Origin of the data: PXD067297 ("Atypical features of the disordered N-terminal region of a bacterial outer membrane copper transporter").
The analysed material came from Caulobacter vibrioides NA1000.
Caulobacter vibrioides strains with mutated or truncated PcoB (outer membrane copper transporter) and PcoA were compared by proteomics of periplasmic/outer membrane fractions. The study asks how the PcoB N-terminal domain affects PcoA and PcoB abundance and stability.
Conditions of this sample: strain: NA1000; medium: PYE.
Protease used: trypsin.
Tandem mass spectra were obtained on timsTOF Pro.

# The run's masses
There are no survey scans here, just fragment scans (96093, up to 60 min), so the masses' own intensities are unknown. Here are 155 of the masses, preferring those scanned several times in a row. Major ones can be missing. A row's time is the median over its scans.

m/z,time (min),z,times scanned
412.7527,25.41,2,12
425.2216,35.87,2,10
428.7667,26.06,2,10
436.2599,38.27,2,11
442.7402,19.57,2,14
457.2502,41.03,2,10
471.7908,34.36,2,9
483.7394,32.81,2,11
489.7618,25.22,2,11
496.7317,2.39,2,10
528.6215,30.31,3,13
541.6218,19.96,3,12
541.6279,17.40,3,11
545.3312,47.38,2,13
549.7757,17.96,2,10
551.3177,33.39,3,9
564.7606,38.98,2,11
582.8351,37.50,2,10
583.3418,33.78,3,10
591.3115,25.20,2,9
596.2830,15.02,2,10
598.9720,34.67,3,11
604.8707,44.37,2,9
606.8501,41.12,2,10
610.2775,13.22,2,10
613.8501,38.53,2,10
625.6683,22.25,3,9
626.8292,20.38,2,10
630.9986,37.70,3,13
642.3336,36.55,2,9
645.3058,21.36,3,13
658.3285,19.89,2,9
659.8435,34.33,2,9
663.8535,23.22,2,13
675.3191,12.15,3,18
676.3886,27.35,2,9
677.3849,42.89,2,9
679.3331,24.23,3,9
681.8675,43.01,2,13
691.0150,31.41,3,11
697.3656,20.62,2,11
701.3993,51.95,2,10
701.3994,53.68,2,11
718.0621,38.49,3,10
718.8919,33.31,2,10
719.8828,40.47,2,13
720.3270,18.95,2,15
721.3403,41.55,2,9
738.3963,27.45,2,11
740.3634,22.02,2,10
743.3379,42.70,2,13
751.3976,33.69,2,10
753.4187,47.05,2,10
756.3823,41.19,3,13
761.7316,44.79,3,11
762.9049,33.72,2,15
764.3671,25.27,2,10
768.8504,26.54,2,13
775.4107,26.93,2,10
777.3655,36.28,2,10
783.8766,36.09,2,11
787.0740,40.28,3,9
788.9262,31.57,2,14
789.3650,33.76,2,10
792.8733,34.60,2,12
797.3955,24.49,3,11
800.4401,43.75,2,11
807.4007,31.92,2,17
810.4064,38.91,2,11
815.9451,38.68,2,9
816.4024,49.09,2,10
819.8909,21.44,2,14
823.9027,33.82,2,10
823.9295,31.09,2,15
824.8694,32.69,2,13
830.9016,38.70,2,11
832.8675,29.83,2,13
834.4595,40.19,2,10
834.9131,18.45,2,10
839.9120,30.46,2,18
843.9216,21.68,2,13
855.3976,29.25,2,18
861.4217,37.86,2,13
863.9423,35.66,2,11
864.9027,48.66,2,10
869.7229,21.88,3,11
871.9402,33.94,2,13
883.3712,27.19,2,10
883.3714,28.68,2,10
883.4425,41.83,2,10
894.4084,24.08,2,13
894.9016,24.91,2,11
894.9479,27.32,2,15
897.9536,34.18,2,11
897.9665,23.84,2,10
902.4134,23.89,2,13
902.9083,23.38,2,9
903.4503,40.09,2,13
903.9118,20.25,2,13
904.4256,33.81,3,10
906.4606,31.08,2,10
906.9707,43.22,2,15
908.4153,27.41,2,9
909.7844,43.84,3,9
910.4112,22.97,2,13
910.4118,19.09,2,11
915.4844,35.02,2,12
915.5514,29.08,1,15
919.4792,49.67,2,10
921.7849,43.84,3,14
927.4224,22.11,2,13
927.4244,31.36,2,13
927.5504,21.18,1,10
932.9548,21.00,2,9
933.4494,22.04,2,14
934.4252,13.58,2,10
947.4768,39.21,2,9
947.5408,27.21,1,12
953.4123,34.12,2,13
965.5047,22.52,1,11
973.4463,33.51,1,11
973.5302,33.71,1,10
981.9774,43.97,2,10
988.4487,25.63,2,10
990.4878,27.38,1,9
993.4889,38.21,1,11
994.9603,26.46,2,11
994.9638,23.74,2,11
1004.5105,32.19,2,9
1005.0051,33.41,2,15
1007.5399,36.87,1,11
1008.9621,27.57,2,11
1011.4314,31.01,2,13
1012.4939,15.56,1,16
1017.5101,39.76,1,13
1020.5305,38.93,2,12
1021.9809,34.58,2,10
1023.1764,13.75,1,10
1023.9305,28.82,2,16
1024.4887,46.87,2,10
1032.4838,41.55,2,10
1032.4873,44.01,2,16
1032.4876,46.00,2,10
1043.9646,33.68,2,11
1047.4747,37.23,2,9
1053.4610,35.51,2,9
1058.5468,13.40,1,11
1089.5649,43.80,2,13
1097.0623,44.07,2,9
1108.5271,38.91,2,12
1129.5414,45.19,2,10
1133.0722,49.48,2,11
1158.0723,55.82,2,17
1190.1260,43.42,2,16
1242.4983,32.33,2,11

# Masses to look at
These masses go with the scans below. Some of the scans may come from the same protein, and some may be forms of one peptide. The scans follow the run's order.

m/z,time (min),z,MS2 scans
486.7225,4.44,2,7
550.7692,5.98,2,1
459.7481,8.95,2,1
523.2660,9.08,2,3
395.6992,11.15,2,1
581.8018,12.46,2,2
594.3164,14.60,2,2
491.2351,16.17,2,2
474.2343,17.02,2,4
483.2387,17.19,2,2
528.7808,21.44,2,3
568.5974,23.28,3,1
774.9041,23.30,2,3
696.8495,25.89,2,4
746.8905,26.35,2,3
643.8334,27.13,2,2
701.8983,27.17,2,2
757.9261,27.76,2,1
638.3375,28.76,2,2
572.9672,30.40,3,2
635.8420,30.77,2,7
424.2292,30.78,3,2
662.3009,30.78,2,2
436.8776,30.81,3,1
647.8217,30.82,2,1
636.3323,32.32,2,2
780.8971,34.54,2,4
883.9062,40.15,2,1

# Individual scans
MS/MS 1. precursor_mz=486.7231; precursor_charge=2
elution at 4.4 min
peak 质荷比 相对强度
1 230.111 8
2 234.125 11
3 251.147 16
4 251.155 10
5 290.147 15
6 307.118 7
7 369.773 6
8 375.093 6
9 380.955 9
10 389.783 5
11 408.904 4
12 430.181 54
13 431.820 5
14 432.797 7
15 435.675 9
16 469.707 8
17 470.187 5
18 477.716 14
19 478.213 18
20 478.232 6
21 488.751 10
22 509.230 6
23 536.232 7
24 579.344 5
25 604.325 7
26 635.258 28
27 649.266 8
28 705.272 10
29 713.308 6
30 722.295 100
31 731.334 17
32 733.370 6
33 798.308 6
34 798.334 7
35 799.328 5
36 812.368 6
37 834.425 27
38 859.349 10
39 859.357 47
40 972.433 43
Ranking:
1. LHSESEDR (0.99)
Source protein: PspA/IM30 family regulatory protein (CCNA_02447, A0A0H3CC43)
Interpreted peaks: {"b2": 251.147, "y2": 290.147, "y7²⁺": 430.181, "parent-H2O²⁺": 477.716, "parent-NH3²⁺": 478.213, "y5": 635.258, "y6-NH3": 705.272, "y6": 722.295, "b7": 798.334, "y7": 859.357, "parent": 972.433}

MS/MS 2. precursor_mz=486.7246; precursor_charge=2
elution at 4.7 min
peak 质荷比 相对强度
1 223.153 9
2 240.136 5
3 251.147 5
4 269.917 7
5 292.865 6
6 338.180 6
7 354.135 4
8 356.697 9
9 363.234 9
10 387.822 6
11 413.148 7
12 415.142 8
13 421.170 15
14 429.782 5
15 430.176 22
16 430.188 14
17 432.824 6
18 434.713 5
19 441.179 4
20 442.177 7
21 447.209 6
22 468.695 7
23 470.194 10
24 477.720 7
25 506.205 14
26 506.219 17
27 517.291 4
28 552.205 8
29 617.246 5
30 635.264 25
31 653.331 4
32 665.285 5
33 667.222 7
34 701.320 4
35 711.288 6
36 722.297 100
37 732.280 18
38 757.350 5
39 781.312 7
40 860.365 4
The same precursor as scan 1 and at about the same time. Shared peaks include scan 1's b2, y5, y6 and y7²⁺.
Ranking:
1. LHSESEDR (0.98)
Source protein: PspA/IM30 family regulatory protein (CCNA_02447, A0A0H3CC43)
Interpreted peaks: {"a2": 223.153, "b2": 251.147, "b3": 338.180, "y7-H2O²⁺": 421.170, "y7²⁺": 430.176, "parent-H2O²⁺": 477.720, "y4": 506.219, "y5-H2O": 617.246, "y5": 635.264, "b6-H2O": 665.285, "y6": 722.297}

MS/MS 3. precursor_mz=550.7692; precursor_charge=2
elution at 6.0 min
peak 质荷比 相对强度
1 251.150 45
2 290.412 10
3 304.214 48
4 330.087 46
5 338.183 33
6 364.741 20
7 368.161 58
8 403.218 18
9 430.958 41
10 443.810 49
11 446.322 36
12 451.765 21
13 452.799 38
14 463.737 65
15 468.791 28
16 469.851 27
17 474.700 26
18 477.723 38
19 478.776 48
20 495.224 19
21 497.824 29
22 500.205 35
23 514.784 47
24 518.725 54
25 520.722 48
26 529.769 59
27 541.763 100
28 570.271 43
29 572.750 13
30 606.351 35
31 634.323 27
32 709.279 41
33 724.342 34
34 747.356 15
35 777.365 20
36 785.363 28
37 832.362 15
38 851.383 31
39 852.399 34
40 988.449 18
Relative to scan 2, this peptide measures about 128.09 Da heavier. Recurring here: that scan's b2 and b3. Shifted by that mass: scan 2's y4 to 634.323 (y5 here).
Ranking:
1. LHSESEDRK (0.95)
Source protein: PspA/IM30 family regulatory protein (CCNA_02447, A0A0H3CC43)
Interpreted peaks: {"b2": 251.150, "b3": 338.183, "b8²⁺": 477.723, "parent-H2O²⁺": 541.763, "y5": 634.323}

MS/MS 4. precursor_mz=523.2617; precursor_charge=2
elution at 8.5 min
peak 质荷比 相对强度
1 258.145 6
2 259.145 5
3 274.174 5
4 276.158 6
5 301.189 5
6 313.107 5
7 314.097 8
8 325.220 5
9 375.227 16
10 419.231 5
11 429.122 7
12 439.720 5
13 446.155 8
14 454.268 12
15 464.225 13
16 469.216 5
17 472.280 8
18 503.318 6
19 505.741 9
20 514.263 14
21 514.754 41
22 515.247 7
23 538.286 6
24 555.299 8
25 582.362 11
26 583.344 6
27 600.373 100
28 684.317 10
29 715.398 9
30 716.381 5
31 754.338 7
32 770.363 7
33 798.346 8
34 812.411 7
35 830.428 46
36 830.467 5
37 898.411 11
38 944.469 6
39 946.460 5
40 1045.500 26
Ranking:
1. TNDDPKVEK (0.99)
Source protein: Disulfide bond formation protein B (CCNA_02279, A0A0H3CBN9)
Interpreted peaks: {"y2-H2O": 258.145, "y2": 276.158, "b3-NH3": 314.097, "y3": 375.227, "b4-NH3": 429.122, "b4": 446.155, "int PKVE": 454.268, "y8-NH3²⁺": 464.225, "y4": 503.318, "parent-H2O²⁺": 514.263, "parent-NH3²⁺": 514.754, "y5-H2O": 582.362, "y5-NH3": 583.344, "y5": 600.373, "y6": 715.398, "b7": 770.363, "y7-H2O": 812.411, "y7": 830.428, "y8": 944.469}

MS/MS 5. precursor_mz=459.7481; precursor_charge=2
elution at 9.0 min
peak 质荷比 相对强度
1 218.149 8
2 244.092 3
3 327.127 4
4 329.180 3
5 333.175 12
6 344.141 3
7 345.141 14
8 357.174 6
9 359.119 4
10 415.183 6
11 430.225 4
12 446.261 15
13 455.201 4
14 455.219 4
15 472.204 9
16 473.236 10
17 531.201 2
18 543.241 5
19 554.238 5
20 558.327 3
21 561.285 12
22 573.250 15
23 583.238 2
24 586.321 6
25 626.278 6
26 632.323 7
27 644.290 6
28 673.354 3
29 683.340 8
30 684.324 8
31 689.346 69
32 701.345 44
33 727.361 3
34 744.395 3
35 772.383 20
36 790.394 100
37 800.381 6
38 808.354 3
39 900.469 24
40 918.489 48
Ranking:
1. KTGADLDAK (0.99)
Source protein: PspA/IM30 family regulatory protein (CCNA_02447, A0A0H3CC43)
Interpreted peaks: {"y2": 218.149, "int GAD": 244.092, "y3": 333.175, "int TGAD": 345.141, "int GADL": 357.174, "int ADLD": 415.183, "y4": 446.261, "b5-H2O": 455.219, "b5": 473.236, "a6": 558.327, "y5": 561.285, "b6": 586.321, "y6": 632.323, "a7": 673.354, "b7-H2O": 683.340, "b7-NH3": 684.324, "y7": 689.346, "b7": 701.345, "b8": 772.383, "y8": 790.394, "parent": 918.489}

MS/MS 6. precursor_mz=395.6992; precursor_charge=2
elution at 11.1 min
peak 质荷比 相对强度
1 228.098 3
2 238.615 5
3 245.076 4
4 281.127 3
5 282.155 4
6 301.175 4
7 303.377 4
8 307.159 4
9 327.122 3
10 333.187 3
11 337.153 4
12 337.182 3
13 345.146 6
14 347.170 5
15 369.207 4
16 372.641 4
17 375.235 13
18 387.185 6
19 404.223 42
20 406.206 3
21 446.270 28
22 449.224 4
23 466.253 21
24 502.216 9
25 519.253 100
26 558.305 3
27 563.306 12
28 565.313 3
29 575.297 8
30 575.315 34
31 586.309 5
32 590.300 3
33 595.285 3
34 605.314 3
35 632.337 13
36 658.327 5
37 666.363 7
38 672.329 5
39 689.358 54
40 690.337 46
Ranking:
1. TGADLDAK (0.40)
2. other (0.60)
Source protein: PspA/IM30 family regulatory protein (CCNA_02447, A0A0H3CC43), if the peptide is right
Interpreted peaks: {"b4": 345.146, "parent-NH3²⁺": 387.185, "y6": 632.337, "y7-NH3": 672.329, "y7": 689.358}

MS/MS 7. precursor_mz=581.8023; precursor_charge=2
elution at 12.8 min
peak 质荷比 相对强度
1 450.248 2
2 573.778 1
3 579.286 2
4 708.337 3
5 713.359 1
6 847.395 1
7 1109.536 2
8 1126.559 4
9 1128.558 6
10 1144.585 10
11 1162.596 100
Ranking:
1. QAVREEQFR (0.90)
Source protein: PspA/IM30 family regulatory protein (CCNA_02447, A0A0H3CC43)
Interpreted peaks: {"y3": 450.248, "y4": 579.286, "y5": 708.337, "b6": 713.359, "y6-NH3": 847.395, "parent": 1162.596}

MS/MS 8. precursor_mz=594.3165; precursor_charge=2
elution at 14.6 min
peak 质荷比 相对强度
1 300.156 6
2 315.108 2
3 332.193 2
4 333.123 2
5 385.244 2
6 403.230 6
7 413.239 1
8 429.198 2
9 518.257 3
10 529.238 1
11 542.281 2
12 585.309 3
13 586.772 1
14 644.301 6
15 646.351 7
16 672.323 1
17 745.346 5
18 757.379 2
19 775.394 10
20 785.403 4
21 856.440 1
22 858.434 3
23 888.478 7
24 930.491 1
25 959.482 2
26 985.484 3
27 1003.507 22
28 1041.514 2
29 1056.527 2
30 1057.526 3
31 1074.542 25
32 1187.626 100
Ranking:
1. IADLEKDAGQK (0.99)
Source protein: PspA/IM30 family regulatory protein (CCNA_02447, A0A0H3CC43)
Interpreted peaks: {"b3": 300.156, "y3": 332.193, "a4": 385.244, "y4": 403.230, "b4": 413.239, "int ADLE": 429.198, "y5": 518.257, "b5": 542.281, "parent-H2O²⁺": 585.309, "y6": 646.351, "y7-H2O": 757.379, "y7": 775.394, "b7": 785.403, "b8": 856.440, "y8": 888.478, "y9": 1003.507, "b10": 1041.514, "y10-H2O": 1056.527, "y10": 1074.542, "parent": 1187.626}

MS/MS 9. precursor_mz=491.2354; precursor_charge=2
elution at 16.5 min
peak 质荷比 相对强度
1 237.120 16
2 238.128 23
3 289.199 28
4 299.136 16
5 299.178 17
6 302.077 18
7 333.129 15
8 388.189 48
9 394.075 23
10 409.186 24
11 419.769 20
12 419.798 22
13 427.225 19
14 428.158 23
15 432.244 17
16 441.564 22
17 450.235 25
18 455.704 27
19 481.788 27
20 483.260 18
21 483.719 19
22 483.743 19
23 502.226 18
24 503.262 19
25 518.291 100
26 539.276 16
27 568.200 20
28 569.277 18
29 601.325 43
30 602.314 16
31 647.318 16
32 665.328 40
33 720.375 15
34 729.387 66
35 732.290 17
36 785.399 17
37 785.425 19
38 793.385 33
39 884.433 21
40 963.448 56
Ranking:
1. STQM(ox)TELR (0.90)
Source protein: PspA/IM30 family regulatory protein (CCNA_02447, A0A0H3CC43)
Interpreted peaks: {"b3-H2O": 299.136, "y6-H2O²⁺": 388.189, "y4": 518.291, "y5-H2O": 647.318, "y5": 665.328, "y6-CH4SO": 729.387, "y6": 793.385}

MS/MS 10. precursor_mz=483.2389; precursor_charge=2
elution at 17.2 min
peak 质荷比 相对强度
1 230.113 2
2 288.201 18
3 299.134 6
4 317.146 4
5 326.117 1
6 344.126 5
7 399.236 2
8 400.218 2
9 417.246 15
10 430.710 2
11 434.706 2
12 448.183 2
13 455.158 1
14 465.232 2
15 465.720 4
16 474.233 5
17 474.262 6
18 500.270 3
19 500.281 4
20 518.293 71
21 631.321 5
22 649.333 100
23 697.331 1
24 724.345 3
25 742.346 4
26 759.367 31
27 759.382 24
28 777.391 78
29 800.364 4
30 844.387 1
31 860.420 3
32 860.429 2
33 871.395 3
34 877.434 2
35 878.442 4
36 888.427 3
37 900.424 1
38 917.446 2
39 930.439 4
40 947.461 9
Against scan 9, this peptide measures about 15.99 Da lighter. Recurring here: scan 9's y4. Shifted by that mass: scan 9's y5 to 649.333, y6 to 777.391.
Ranking:
1. STQMTELR (0.99)
Source protein: PspA/IM30 family regulatory protein (CCNA_02447, A0A0H3CC43)
Interpreted peaks: {"int TQ": 230.113, "y2": 288.201, "b3-H2O": 299.134, "b3": 317.146, "y3-H2O": 399.236, "y3-NH3": 400.218, "y3": 417.246, "b4": 448.183, "parent-H2O²⁺": 474.233, "y4-H2O": 500.281, "y4": 518.293, "y5-H2O": 631.321, "y5": 649.333, "y6-H2O": 759.382, "y6": 777.391, "y7-H2O": 860.429, "y7": 878.442}

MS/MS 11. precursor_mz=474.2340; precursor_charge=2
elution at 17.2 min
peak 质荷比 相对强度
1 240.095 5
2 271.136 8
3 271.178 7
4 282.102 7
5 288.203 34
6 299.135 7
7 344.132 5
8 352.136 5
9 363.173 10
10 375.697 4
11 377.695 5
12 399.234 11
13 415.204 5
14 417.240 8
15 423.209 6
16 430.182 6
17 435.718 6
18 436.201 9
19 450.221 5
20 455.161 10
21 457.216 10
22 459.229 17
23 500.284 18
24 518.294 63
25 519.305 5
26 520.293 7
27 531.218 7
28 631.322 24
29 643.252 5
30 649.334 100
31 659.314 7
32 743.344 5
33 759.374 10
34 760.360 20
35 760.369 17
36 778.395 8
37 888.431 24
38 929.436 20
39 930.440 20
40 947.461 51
Relative to scan 10, this peptide measures about 18.01 Da lighter. The peaks in common include that scan's y2, y3, y4 and y5. Moved by the same mass: that scan's b3 to 299.135, b4 to 430.182.
Ranking:
1. ST(-h2o)QMTELR (0.50)
2. S(-h2o)TQMTELR (0.40)
Source protein: PspA/IM30 family regulatory protein (CCNA_02447, A0A0H3CC43)
Interpreted peaks for the leading candidate: {"a3": 271.136, "y2-NH3": 271.178, "y2": 288.203, "b3": 299.135, "y3-H2O": 399.234, "y3": 417.240, "b4": 430.182, "y4-H2O": 500.284, "y4": 518.294, "b5": 531.218, "y5-H2O": 631.322, "y5": 649.334, "y6-H2O": 759.374, "y6-NH3": 760.369, "parent": 947.461}

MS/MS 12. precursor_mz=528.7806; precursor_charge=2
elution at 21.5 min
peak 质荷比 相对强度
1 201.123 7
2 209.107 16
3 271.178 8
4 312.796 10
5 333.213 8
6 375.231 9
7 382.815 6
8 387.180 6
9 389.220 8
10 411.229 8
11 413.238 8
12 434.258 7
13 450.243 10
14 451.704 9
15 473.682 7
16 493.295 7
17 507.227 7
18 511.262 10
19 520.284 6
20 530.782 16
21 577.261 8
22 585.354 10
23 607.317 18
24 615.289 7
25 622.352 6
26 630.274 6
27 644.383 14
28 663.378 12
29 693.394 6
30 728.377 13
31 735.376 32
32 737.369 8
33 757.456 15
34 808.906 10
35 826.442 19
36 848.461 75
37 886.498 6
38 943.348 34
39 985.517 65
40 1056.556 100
Ranking:
1. AHLQAFVDR (0.99)
Source protein: ABC transporter ATP-binding protein (CCNA_01769, A0A0H3C913)
Interpreted peaks: {"b4": 450.243, "y5": 607.317, "y6": 735.376, "y7": 848.461, "y8": 985.517, "parent": 1056.556}

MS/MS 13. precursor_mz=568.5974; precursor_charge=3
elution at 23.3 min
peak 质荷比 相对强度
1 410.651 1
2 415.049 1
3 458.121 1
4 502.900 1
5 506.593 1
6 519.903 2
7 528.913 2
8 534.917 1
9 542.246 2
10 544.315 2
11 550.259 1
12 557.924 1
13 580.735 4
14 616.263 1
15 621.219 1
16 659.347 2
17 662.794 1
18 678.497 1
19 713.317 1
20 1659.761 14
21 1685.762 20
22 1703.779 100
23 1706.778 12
Ranking:
1. GAAHDGAQTVVDANALR, carrying a calcium ion in place of two protons (+37.947 Da) at an undetermined site (0.25)
2. other (0.75)
Source protein: PspA/IM30 family regulatory protein (CCNA_02447, A0A0H3CC43), if the peptide is right
Interpreted peaks: {"y5": 544.315, "b12²⁺": 580.735, "b13²⁺": 616.263, "parent": 1703.779}

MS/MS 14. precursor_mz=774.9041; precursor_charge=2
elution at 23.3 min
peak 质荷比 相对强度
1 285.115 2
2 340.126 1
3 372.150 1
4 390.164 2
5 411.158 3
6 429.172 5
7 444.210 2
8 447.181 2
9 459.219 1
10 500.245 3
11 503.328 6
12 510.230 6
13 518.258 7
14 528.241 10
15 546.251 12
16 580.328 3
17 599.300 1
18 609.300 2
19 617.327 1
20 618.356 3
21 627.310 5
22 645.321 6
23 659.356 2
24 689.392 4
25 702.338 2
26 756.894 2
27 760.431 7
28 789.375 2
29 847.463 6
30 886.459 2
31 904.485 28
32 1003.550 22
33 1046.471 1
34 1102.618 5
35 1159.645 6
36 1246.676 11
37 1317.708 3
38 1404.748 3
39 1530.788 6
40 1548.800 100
Ranking:
1. SGSASGVVGSAADSLKR (0.99)
Source protein: PspA/IM30 family regulatory protein (CCNA_02447, A0A0H3CC43)
Interpreted peaks: {"b4-H2O": 285.115, "b5-H2O": 372.150, "b5": 390.164, "b6-H2O": 429.172, "b6": 447.181, "y4": 503.328, "a7": 518.258, "b7-H2O": 528.241, "b7": 546.251, "y12²⁺": 580.328, "a8": 617.327, "y5": 618.356, "b8-H2O": 627.310, "b8": 645.321, "y14²⁺": 659.356, "y6": 689.392, "b9": 702.338, "y7": 760.431, "b10": 789.375, "y8": 847.463, "y9": 904.485, "y10": 1003.550, "b13": 1046.471, "y11": 1102.618, "y12": 1159.645, "y13": 1246.676, "y14": 1317.708, "y15": 1404.748, "parent": 1548.800}

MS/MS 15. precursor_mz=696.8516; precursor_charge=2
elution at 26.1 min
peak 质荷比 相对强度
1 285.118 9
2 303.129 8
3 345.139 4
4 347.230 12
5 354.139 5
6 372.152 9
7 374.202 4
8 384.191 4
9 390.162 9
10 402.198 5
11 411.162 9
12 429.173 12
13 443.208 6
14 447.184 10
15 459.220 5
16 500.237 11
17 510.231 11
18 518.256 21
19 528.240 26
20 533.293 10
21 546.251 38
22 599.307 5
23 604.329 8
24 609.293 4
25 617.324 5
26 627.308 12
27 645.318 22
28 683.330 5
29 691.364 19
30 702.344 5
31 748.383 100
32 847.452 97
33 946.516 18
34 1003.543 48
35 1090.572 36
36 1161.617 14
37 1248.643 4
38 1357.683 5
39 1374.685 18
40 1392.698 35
Relative to scan 14, the neutral mass is about 156.11 Da lighter. The peaks in common include scan 14's b5, b6, b7, b8 and b9. Shifted by that mass: that scan's y4 to 347.230 (y3 here), y6 to 533.293 (y5 here), y7 to 604.329 (y6 here), y8 to 691.364 (y7 here), y9 to 748.383 (y8 here).
Ranking:
1. SGSASGVVGSAADSLK (0.99)
Source protein: PspA/IM30 family regulatory protein (CCNA_02447, A0A0H3CC43)
Interpreted peaks: {"b4-H2O": 285.118, "b4": 303.129, "int SAAD": 345.139, "y3": 347.230, "b5-H2O": 372.152, "b5": 390.162, "b6-H2O": 429.173, "b6": 447.184, "a7": 518.256, "b7-H2O": 528.240, "y5": 533.293, "b7": 546.251, "y6": 604.329, "a8": 617.324, "b8-H2O": 627.308, "b8": 645.318, "y7": 691.364, "b9": 702.344, "y8": 748.383, "y9": 847.452, "y10": 946.516, "y11": 1003.543, "y12": 1090.572, "y13": 1161.617, "y14": 1248.643, "parent": 1392.698}

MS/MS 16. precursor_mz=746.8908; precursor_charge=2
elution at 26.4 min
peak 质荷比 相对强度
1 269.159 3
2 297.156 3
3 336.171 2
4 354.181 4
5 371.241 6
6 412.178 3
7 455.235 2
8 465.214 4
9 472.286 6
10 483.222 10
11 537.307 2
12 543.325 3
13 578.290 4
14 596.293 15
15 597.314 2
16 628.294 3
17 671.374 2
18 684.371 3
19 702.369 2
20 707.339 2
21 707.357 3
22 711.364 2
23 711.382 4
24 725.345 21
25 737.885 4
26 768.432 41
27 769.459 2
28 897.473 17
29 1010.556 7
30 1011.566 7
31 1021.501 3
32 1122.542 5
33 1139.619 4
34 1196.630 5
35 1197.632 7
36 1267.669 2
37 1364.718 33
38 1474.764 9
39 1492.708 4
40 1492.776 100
Ranking:
1. AGPAGELEPQATPVR (0.95)
Source protein: Disulfide bond formation protein B (CCNA_02279, A0A0H3CBN9)
Interpreted peaks: {"a4": 269.159, "b4": 297.156, "b5-H2O": 336.171, "b5": 354.181, "y3": 371.241, "b6-H2O": 465.214, "y4": 472.286, "b6": 483.222, "y5": 543.325, "b7-H2O": 578.290, "b7": 596.293, "y6": 671.374, "y14-H2O²⁺": 702.369, "b8-H2O": 707.339, "y14²⁺": 711.364, "b8": 725.345, "parent-H2O²⁺": 737.885, "y7": 768.432, "y8": 897.473, "y9": 1010.556, "y9 13C": 1011.566, "b11": 1021.501, "b12": 1122.542, "y10": 1139.619, "y11": 1196.630, "y11 13C": 1197.632, "y12": 1267.669, "y13": 1364.718, "parent": 1492.776}

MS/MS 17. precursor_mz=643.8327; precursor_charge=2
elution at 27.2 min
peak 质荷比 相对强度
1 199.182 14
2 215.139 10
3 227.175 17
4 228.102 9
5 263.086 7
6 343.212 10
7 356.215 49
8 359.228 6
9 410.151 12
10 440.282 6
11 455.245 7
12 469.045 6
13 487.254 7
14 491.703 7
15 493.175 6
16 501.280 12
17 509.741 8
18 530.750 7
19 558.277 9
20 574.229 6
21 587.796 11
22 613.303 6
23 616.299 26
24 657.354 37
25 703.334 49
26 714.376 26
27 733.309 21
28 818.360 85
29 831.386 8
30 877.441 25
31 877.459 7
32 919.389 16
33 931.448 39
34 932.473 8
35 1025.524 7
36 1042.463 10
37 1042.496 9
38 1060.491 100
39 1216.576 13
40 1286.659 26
Ranking:
1. LIEIDSDSAPAR (0.99)
Source protein: ABC transporter ATP-binding protein (CCNA_01769, A0A0H3C913)
Interpreted peaks: {"a2": 199.182, "b2": 227.175, "y3": 343.212, "b3": 356.215, "y5": 501.280, "y10²⁺": 530.750, "y6": 616.299, "y7": 703.334, "y8": 818.360, "y9": 931.448, "y10-H2O": 1042.496, "y10": 1060.491, "parent": 1286.659}

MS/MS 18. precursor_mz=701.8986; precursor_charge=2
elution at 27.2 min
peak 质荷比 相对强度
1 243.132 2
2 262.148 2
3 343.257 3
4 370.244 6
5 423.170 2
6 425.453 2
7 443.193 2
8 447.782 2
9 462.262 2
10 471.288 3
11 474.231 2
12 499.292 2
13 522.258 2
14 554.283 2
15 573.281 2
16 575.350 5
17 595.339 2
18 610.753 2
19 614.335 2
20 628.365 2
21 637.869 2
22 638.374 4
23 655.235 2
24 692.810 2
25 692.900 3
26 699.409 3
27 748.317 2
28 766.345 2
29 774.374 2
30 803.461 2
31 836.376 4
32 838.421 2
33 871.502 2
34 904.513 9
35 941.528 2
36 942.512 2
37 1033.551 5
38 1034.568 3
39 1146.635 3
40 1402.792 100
Ranking:
1. AGKLETVEIVTSR (0.99)
Source protein: DUF192 domain-containing protein (CCNA_01452, A0A0H3C7Z0)
Interpreted peaks: {"y2": 262.148, "b4": 370.244, "y4": 462.262, "b5": 499.292, "y5": 575.350, "y11²⁺": 637.869, "b7": 699.409, "y7": 803.461, "y8": 904.513, "b9": 941.528, "y9": 1033.551, "y10": 1146.635, "parent": 1402.792}

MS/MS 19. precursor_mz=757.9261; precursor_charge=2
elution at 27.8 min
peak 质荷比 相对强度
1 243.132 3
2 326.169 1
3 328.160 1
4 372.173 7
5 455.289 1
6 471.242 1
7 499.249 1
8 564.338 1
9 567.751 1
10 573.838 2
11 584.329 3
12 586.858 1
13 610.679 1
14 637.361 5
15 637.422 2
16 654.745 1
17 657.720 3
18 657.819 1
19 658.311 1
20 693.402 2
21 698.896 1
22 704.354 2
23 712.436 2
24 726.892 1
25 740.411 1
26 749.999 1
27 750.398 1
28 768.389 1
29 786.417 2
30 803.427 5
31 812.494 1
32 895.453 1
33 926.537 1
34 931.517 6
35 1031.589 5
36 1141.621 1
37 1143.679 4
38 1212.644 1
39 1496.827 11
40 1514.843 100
Ranking:
1. EIEIVKVNESVQK (0.99)
Source protein: PspA/IM30 family regulatory protein (CCNA_02447, A0A0H3CC43)
Interpreted peaks: {"b2": 243.132, "b3": 372.173, "b5": 584.329, "y12²⁺": 693.402, "y6": 704.354, "b6": 712.436, "y7": 803.427, "y8": 931.517, "b10": 1141.621, "y10": 1143.679, "parent": 1514.843}

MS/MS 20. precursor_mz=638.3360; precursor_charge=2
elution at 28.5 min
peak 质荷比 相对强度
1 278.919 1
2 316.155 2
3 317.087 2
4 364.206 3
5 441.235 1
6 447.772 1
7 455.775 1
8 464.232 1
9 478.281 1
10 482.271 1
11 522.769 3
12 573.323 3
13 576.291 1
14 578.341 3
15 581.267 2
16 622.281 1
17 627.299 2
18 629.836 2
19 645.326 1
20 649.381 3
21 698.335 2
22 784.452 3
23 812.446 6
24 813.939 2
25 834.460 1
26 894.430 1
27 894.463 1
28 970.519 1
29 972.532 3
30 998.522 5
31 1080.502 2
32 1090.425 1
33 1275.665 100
Ranking:
1. RPQPVAYWMK (0.99)
Source protein: DUF192 domain-containing protein (CCNA_01452, A0A0H3C7Z0)
Interpreted peaks: {"b3-H2O": 364.206, "y3": 464.232, "b5": 578.341, "y4": 627.299, "b6": 649.381, "y5": 698.335, "a7": 784.452, "b7": 812.446, "y7": 894.463, "b8": 998.522, "parent": 1275.665}

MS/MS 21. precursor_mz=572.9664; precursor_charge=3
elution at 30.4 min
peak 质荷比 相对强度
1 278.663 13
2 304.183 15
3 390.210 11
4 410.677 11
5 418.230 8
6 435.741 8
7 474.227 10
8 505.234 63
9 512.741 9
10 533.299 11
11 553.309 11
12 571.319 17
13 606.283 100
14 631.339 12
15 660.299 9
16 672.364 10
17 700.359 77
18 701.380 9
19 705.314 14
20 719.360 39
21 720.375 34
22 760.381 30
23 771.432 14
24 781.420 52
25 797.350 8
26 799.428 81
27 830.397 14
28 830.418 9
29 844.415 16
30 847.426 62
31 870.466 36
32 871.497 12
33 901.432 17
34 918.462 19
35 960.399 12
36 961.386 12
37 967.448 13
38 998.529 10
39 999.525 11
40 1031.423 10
Ranking:
1. RALETEVAQLTDQSR (0.99)
Source protein: PspA/IM30 family regulatory protein (CCNA_02447, A0A0H3CC43)
Interpreted peaks: {"y3": 390.210, "b8²⁺": 435.741, "y4": 505.234, "b5-H2O": 553.309, "b5": 571.319, "y5": 606.283, "a6": 672.364, "b6": 700.359, "y6": 719.360, "a7": 771.432, "b7-H2O": 781.420, "b7": 799.428, "y7-NH3": 830.397, "y7": 847.426, "b8": 870.466, "y8-NH3": 901.432, "y8": 918.462, "b9": 998.529, "y9-H2O": 999.525}

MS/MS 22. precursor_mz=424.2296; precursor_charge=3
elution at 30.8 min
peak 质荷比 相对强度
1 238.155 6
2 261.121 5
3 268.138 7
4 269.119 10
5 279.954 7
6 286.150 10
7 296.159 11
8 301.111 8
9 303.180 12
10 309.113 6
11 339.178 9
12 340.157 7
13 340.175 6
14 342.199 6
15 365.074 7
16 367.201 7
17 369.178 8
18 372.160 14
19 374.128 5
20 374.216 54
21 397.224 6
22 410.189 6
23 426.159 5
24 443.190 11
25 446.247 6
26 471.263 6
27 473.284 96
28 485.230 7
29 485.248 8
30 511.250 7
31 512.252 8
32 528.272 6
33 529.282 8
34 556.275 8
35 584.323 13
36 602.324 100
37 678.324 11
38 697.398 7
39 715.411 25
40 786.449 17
Ranking:
1. GDQALALEVAQR (0.99)
Source protein: PspA/IM30 family regulatory protein (CCNA_02447, A0A0H3CC43)
Interpreted peaks: {"y2-NH3": 286.150, "b3": 301.111, "y2": 303.180, "y3": 374.216, "y4": 473.284, "b5": 485.230, "b6": 556.275, "y5-H2O": 584.323, "y5": 602.324, "y6-H2O": 697.398, "y6": 715.411, "y7": 786.449}

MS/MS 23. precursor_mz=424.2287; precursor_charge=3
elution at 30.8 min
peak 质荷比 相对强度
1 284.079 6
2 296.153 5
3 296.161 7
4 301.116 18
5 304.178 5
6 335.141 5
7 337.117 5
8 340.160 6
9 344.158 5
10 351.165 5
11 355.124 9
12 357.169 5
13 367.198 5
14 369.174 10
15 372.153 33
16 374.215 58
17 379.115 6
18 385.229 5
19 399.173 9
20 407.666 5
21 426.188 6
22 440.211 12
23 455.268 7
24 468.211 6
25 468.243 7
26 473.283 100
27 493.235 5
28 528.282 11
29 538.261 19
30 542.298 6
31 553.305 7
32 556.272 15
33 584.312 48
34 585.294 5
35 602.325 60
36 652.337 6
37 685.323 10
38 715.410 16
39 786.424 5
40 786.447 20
Same precursor as scan 22 and at about the same time. Shared peaks include that scan's b3, b6, y3, y4, y5, y6 and y7.
Ranking:
1. GDQALALEVAQR (0.99)
Source protein: PspA/IM30 family regulatory protein (CCNA_02447, A0A0H3CC43)
Interpreted peaks: {"b3": 301.116, "a4": 344.158, "b4-NH3": 355.124, "b4": 372.153, "y3": 374.215, "b5-NH3": 468.211, "y4": 473.283, "a6": 528.282, "b6-H2O": 538.261, "b6": 556.272, "y5-H2O": 584.312, "y5-NH3": 585.294, "y5": 602.325, "y6": 715.410, "y7": 786.447}

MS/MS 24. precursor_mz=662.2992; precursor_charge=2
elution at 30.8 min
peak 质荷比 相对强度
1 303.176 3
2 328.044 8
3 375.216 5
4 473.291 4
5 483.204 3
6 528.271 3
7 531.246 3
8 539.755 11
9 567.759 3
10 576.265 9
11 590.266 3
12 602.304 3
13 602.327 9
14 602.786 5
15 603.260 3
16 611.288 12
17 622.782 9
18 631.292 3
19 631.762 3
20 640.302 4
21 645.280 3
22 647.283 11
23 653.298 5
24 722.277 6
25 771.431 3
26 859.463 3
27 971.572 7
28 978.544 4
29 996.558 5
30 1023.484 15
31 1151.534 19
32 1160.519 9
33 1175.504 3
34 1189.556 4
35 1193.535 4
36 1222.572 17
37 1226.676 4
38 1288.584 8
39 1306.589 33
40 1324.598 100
Ranking: no peptide assigned

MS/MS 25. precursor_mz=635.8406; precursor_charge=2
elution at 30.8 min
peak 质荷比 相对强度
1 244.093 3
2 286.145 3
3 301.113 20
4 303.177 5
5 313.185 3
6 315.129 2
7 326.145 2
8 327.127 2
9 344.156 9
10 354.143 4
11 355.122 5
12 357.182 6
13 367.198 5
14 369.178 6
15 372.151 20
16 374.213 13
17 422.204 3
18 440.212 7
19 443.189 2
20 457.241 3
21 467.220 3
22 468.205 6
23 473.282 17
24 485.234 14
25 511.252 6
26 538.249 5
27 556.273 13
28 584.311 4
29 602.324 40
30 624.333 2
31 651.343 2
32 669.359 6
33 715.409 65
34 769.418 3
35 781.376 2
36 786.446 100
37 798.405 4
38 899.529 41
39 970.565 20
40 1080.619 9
Same neutral mass as scan 22, at another charge and at about the same time. Recurring here: scan 22's b5, b6, y2, y3, y4, y5, y6 and y7.
Ranking:
1. GDQALALEVAQR (0.99)
Source protein: PspA/IM30 family regulatory protein (CCNA_02447, A0A0H3CC43)
Interpreted peaks: {"int DQ": 244.093, "b3": 301.113, "y2": 303.177, "int QAL": 313.185, "int DQA": 315.129, "a4": 344.156, "b4-H2O": 354.143, "b4-NH3": 355.122, "b4": 372.151, "y3": 374.213, "a5": 457.241, "b5-H2O": 467.220, "b5-NH3": 468.205, "y4": 473.282, "b5": 485.234, "b6": 556.273, "y5-H2O": 584.311, "y5": 602.324, "b7-H2O": 651.343, "b7": 669.359, "y6": 715.409, "y7-NH3": 769.418, "b8-NH3": 781.376, "y7": 786.446, "b8": 798.405, "y8": 899.529, "y9": 970.565, "y10-H2O": 1080.619}

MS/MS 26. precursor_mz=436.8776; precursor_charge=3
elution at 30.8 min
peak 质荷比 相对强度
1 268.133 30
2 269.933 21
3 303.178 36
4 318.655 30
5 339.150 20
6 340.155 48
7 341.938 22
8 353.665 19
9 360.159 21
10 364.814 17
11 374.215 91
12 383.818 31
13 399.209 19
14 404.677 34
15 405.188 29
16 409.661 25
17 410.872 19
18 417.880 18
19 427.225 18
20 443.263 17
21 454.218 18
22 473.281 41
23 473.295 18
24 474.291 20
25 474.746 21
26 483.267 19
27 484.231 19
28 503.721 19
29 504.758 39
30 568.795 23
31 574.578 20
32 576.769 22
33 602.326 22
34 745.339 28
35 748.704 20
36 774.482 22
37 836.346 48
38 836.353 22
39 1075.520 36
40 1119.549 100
Ranking:
1. GDQALALEVAQR with a calcium ion in place of two protons (+37.947 Da); the site is not settled (0.30)
2. other (0.70)
Source protein: PspA/IM30 family regulatory protein (CCNA_02447, A0A0H3CC43), if the peptide is right
Interpreted peaks: {"y2": 303.178, "y3": 374.215, "y4": 473.281, "y9²⁺": 504.758, "y10²⁺": 568.795, "b8": 836.346, "y10-NH3": 1119.549}

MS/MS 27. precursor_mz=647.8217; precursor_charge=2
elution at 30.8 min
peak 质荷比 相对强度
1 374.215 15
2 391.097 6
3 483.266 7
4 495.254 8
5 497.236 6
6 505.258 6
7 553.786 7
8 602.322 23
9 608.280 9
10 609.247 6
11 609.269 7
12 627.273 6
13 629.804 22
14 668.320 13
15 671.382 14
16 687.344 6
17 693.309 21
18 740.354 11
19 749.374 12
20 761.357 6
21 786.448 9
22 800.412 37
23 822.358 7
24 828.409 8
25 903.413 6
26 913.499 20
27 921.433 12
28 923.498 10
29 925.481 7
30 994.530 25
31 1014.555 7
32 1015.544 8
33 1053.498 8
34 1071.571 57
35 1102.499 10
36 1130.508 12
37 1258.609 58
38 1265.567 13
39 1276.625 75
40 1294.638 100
Ranking: none found

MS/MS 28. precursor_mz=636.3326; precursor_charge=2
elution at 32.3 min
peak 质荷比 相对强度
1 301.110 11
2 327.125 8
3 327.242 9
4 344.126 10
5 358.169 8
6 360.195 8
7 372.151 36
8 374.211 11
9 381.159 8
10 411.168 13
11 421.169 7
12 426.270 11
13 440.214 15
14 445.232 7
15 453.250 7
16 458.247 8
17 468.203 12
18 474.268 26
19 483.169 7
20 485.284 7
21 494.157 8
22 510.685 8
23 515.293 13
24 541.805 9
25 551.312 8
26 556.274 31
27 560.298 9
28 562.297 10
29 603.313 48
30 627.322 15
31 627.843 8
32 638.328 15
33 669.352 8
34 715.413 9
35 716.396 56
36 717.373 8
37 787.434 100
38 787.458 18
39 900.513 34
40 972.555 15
Compared with scan 22, this peptide measures about 0.98 Da heavier. Recurring here: scan 22's b3 and b6. Moved by the same mass: that scan's y4 to 474.268, y5 to 603.313, y6 to 716.396, y7 to 787.434.
Ranking:
1. GDQALALEVAQ(deam)R (0.90)
Source protein: PspA/IM30 family regulatory protein (CCNA_02447, A0A0H3CC43)
Interpreted peaks: {"b3": 301.110, "y3-NH3": 358.169, "b4": 372.151, "b5-NH3": 468.203, "y4": 474.268, "y10-NH3²⁺": 541.805, "b6": 556.274, "y5": 603.313, "parent-H2O²⁺": 627.322, "b7": 669.352, "y6": 716.396, "y7": 787.434, "y8": 900.513}

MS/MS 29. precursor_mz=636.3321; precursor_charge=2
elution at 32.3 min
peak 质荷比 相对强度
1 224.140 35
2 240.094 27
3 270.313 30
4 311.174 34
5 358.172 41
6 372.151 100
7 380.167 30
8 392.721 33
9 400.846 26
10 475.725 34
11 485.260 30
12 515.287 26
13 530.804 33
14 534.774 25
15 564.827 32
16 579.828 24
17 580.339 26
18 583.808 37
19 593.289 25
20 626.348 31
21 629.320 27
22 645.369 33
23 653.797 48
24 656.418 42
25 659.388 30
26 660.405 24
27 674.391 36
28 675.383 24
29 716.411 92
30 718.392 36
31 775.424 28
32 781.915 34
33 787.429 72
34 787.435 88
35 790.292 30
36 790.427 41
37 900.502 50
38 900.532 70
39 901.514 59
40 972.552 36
Ranking:
1. GDQALALEVAQ(deam)R (0.30)
2. other (0.70)
Source protein: PspA/IM30 family regulatory protein (CCNA_02447, A0A0H3CC43), if the peptide is right
Interpreted peaks: {"y3-NH3": 358.172, "b4": 372.151, "y7": 787.429, "y8": 900.502}

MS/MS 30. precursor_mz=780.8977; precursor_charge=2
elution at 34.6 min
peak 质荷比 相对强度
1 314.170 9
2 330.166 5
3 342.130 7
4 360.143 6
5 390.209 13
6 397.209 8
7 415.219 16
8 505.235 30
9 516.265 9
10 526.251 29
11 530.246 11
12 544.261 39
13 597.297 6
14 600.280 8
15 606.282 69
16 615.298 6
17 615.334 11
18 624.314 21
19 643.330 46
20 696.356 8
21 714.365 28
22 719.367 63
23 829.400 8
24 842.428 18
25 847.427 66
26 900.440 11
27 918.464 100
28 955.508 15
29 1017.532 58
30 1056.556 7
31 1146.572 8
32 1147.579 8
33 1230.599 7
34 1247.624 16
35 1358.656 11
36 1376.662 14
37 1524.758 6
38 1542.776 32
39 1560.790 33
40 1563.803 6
Against scan 21, this peptide measures about 156.10 Da lighter. The peaks in common include that scan's y3, y4, y5, y6, y7 and y8. Shifted by that mass: scan 21's b5 to 415.219 (b4 here), b6 to 544.261 (b5 here), b7 to 643.330 (b6 here), b8 to 714.365 (b7 here), b9 to 842.428 (b8 here).
Ranking:
1. ALETEVAQLTDQSR (0.99)
Source protein: PspA/IM30 family regulatory protein (CCNA_02447, A0A0H3CC43)
Interpreted peaks: {"b3": 314.170, "int TEV": 330.166, "y3": 390.209, "b4-H2O": 397.209, "b4": 415.219, "y4": 505.235, "a5": 516.265, "b5-H2O": 526.251, "b5": 544.261, "y5": 606.282, "a6": 615.334, "y11²⁺": 624.314, "b6": 643.330, "b7-H2O": 696.356, "b7": 714.365, "y6": 719.367, "b8": 842.428, "y7": 847.427, "y8": 918.464, "b9": 955.508, "y9": 1017.532, "b10": 1056.556, "y10": 1146.572, "y10 13C": 1147.579, "y11-NH3": 1230.599, "y11": 1247.624, "y12-H2O": 1358.656, "y12": 1376.662, "parent": 1560.790}

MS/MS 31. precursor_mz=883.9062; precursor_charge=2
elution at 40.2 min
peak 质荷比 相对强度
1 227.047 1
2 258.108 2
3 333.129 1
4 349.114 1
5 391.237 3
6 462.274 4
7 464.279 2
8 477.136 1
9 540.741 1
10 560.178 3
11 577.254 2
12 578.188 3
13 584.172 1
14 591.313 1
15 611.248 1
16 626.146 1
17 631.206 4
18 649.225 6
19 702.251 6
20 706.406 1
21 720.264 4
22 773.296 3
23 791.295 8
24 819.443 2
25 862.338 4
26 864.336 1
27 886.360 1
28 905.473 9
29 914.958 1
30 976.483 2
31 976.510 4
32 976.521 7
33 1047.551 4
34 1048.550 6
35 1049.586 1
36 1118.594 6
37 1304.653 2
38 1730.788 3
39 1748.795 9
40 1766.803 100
Ranking:
1. TC(cam)SGGDAAAASNLEAMLK (0.99)
Source protein: Disulfide bond formation protein B (CCNA_02279, A0A0H3CBN9)
Interpreted peaks: {"int DAA": 258.108, "b3": 349.114, "y3": 391.237, "y4": 462.274, "b6-H2O": 560.178, "b6": 578.188, "y5": 591.313, "b7-H2O": 631.206, "b7": 649.225, "b8-H2O": 702.251, "b8": 720.264, "b9-H2O": 773.296, "b9": 791.295, "b10": 862.338, "y8": 905.473, "y9": 976.510, "y10": 1047.551, "y10 13C": 1048.550, "y11": 1118.594, "y13": 1304.653, "parent": 1766.803}

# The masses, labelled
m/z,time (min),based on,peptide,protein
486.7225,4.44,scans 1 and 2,LHSESEDR,PspA/IM30 family regulatory protein (A0A0H3CC43)
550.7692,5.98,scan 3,LHSESEDRK,PspA/IM30 family regulatory protein (A0A0H3CC43)
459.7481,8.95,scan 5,KTGADLDAK,PspA/IM30 family regulatory protein (A0A0H3CC43)
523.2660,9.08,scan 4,TNDDPKVEK,Disulfide bond formation protein B (A0A0H3CBN9)
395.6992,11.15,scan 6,TGADLDAK (only a guess),"PspA/IM30 family regulatory protein (A0A0H3CC43), if the peptide is right"
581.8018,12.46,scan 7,QAVREEQFR,PspA/IM30 family regulatory protein (A0A0H3CC43)
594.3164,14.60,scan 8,IADLEKDAGQK,PspA/IM30 family regulatory protein (A0A0H3CC43)
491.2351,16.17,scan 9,STQM(ox)TELR,PspA/IM30 family regulatory protein (A0A0H3CC43)
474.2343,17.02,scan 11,ST(-h2o)QMTELR (site uncertain),PspA/IM30 family regulatory protein (A0A0H3CC43)
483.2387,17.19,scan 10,STQMTELR,PspA/IM30 family regulatory protein (A0A0H3CC43)
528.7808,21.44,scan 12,AHLQAFVDR,ABC transporter ATP-binding protein (A0A0H3C913)
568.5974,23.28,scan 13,GAAHDGAQTVVDANALR + a calcium ion in place of two protons (+37.947 Da) (site open) (only a guess),"PspA/IM30 family regulatory protein (A0A0H3CC43), if the peptide is right"
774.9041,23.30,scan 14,SGSASGVVGSAADSLKR,PspA/IM30 family regulatory protein (A0A0H3CC43)
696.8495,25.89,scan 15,SGSASGVVGSAADSLK,PspA/IM30 family regulatory protein (A0A0H3CC43)
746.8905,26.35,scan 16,AGPAGELEPQATPVR,Disulfide bond formation protein B (A0A0H3CBN9)
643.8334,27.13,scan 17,LIEIDSDSAPAR,ABC transporter ATP-binding protein (A0A0H3C913)
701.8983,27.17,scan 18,AGKLETVEIVTSR,DUF192 domain-containing protein (A0A0H3C7Z0)
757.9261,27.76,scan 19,EIEIVKVNESVQK,PspA/IM30 family regulatory protein (A0A0H3CC43)
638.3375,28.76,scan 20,RPQPVAYWMK,DUF192 domain-containing protein (A0A0H3C7Z0)
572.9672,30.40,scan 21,RALETEVAQLTDQSR,PspA/IM30 family regulatory protein (A0A0H3CC43)
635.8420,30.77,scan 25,GDQALALEVAQR,PspA/IM30 family regulatory protein (A0A0H3CC43)
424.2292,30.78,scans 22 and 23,GDQALALEVAQR,PspA/IM30 family regulatory protein (A0A0H3CC43)
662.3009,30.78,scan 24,not assigned,-
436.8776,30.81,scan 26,"GDQALALEVAQR and a calcium ion in place of two protons (+37.947 Da), position not fixed by the fragments (only a guess)","PspA/IM30 family regulatory protein (A0A0H3CC43), if the peptide is right"
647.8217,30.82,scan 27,not assigned,-
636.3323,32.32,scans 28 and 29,GDQALALEVAQ(deam)R,PspA/IM30 family regulatory protein (A0A0H3CC43)
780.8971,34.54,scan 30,ALETEVAQLTDQSR,PspA/IM30 family regulatory protein (A0A0H3CC43)
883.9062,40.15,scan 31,TC(cam)SGGDAAAASNLEAMLK,Disulfide bond formation protein B (A0A0H3CBN9)

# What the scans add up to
- Scans 1, 2, 3, 5, 7, 8, 9, 10, 11, 14, 15, 19, 21, 22, 23, 25, 28 and 30: 12 peptides of PspA/IM30 family regulatory protein (CCNA_02447, A0A0H3CC43). These scans cover residues 57-71, 84-114, 137-149, 158-174 and 179-204 of its 252 residues. Scans 6, 13, 26 and 29 may belong here too.
- Scans 4, 16 and 31: 3 peptides of Disulfide bond formation protein B (CCNA_02279, A0A0H3CBN9). These scans cover residues 2-25 and 143-160 of its 209 residues.
- Scans 12 and 17: 2 peptides of ABC transporter ATP-binding protein (CCNA_01769, A0A0H3C913). These scans cover residues 113-124 and 253-261 of its 621 residues.
- Scans 18 and 20: 2 peptides of DUF192 domain-containing protein (CCNA_01452, A0A0H3C7Z0). These scans cover residues 58-70 and 108-117 of its 184 residues.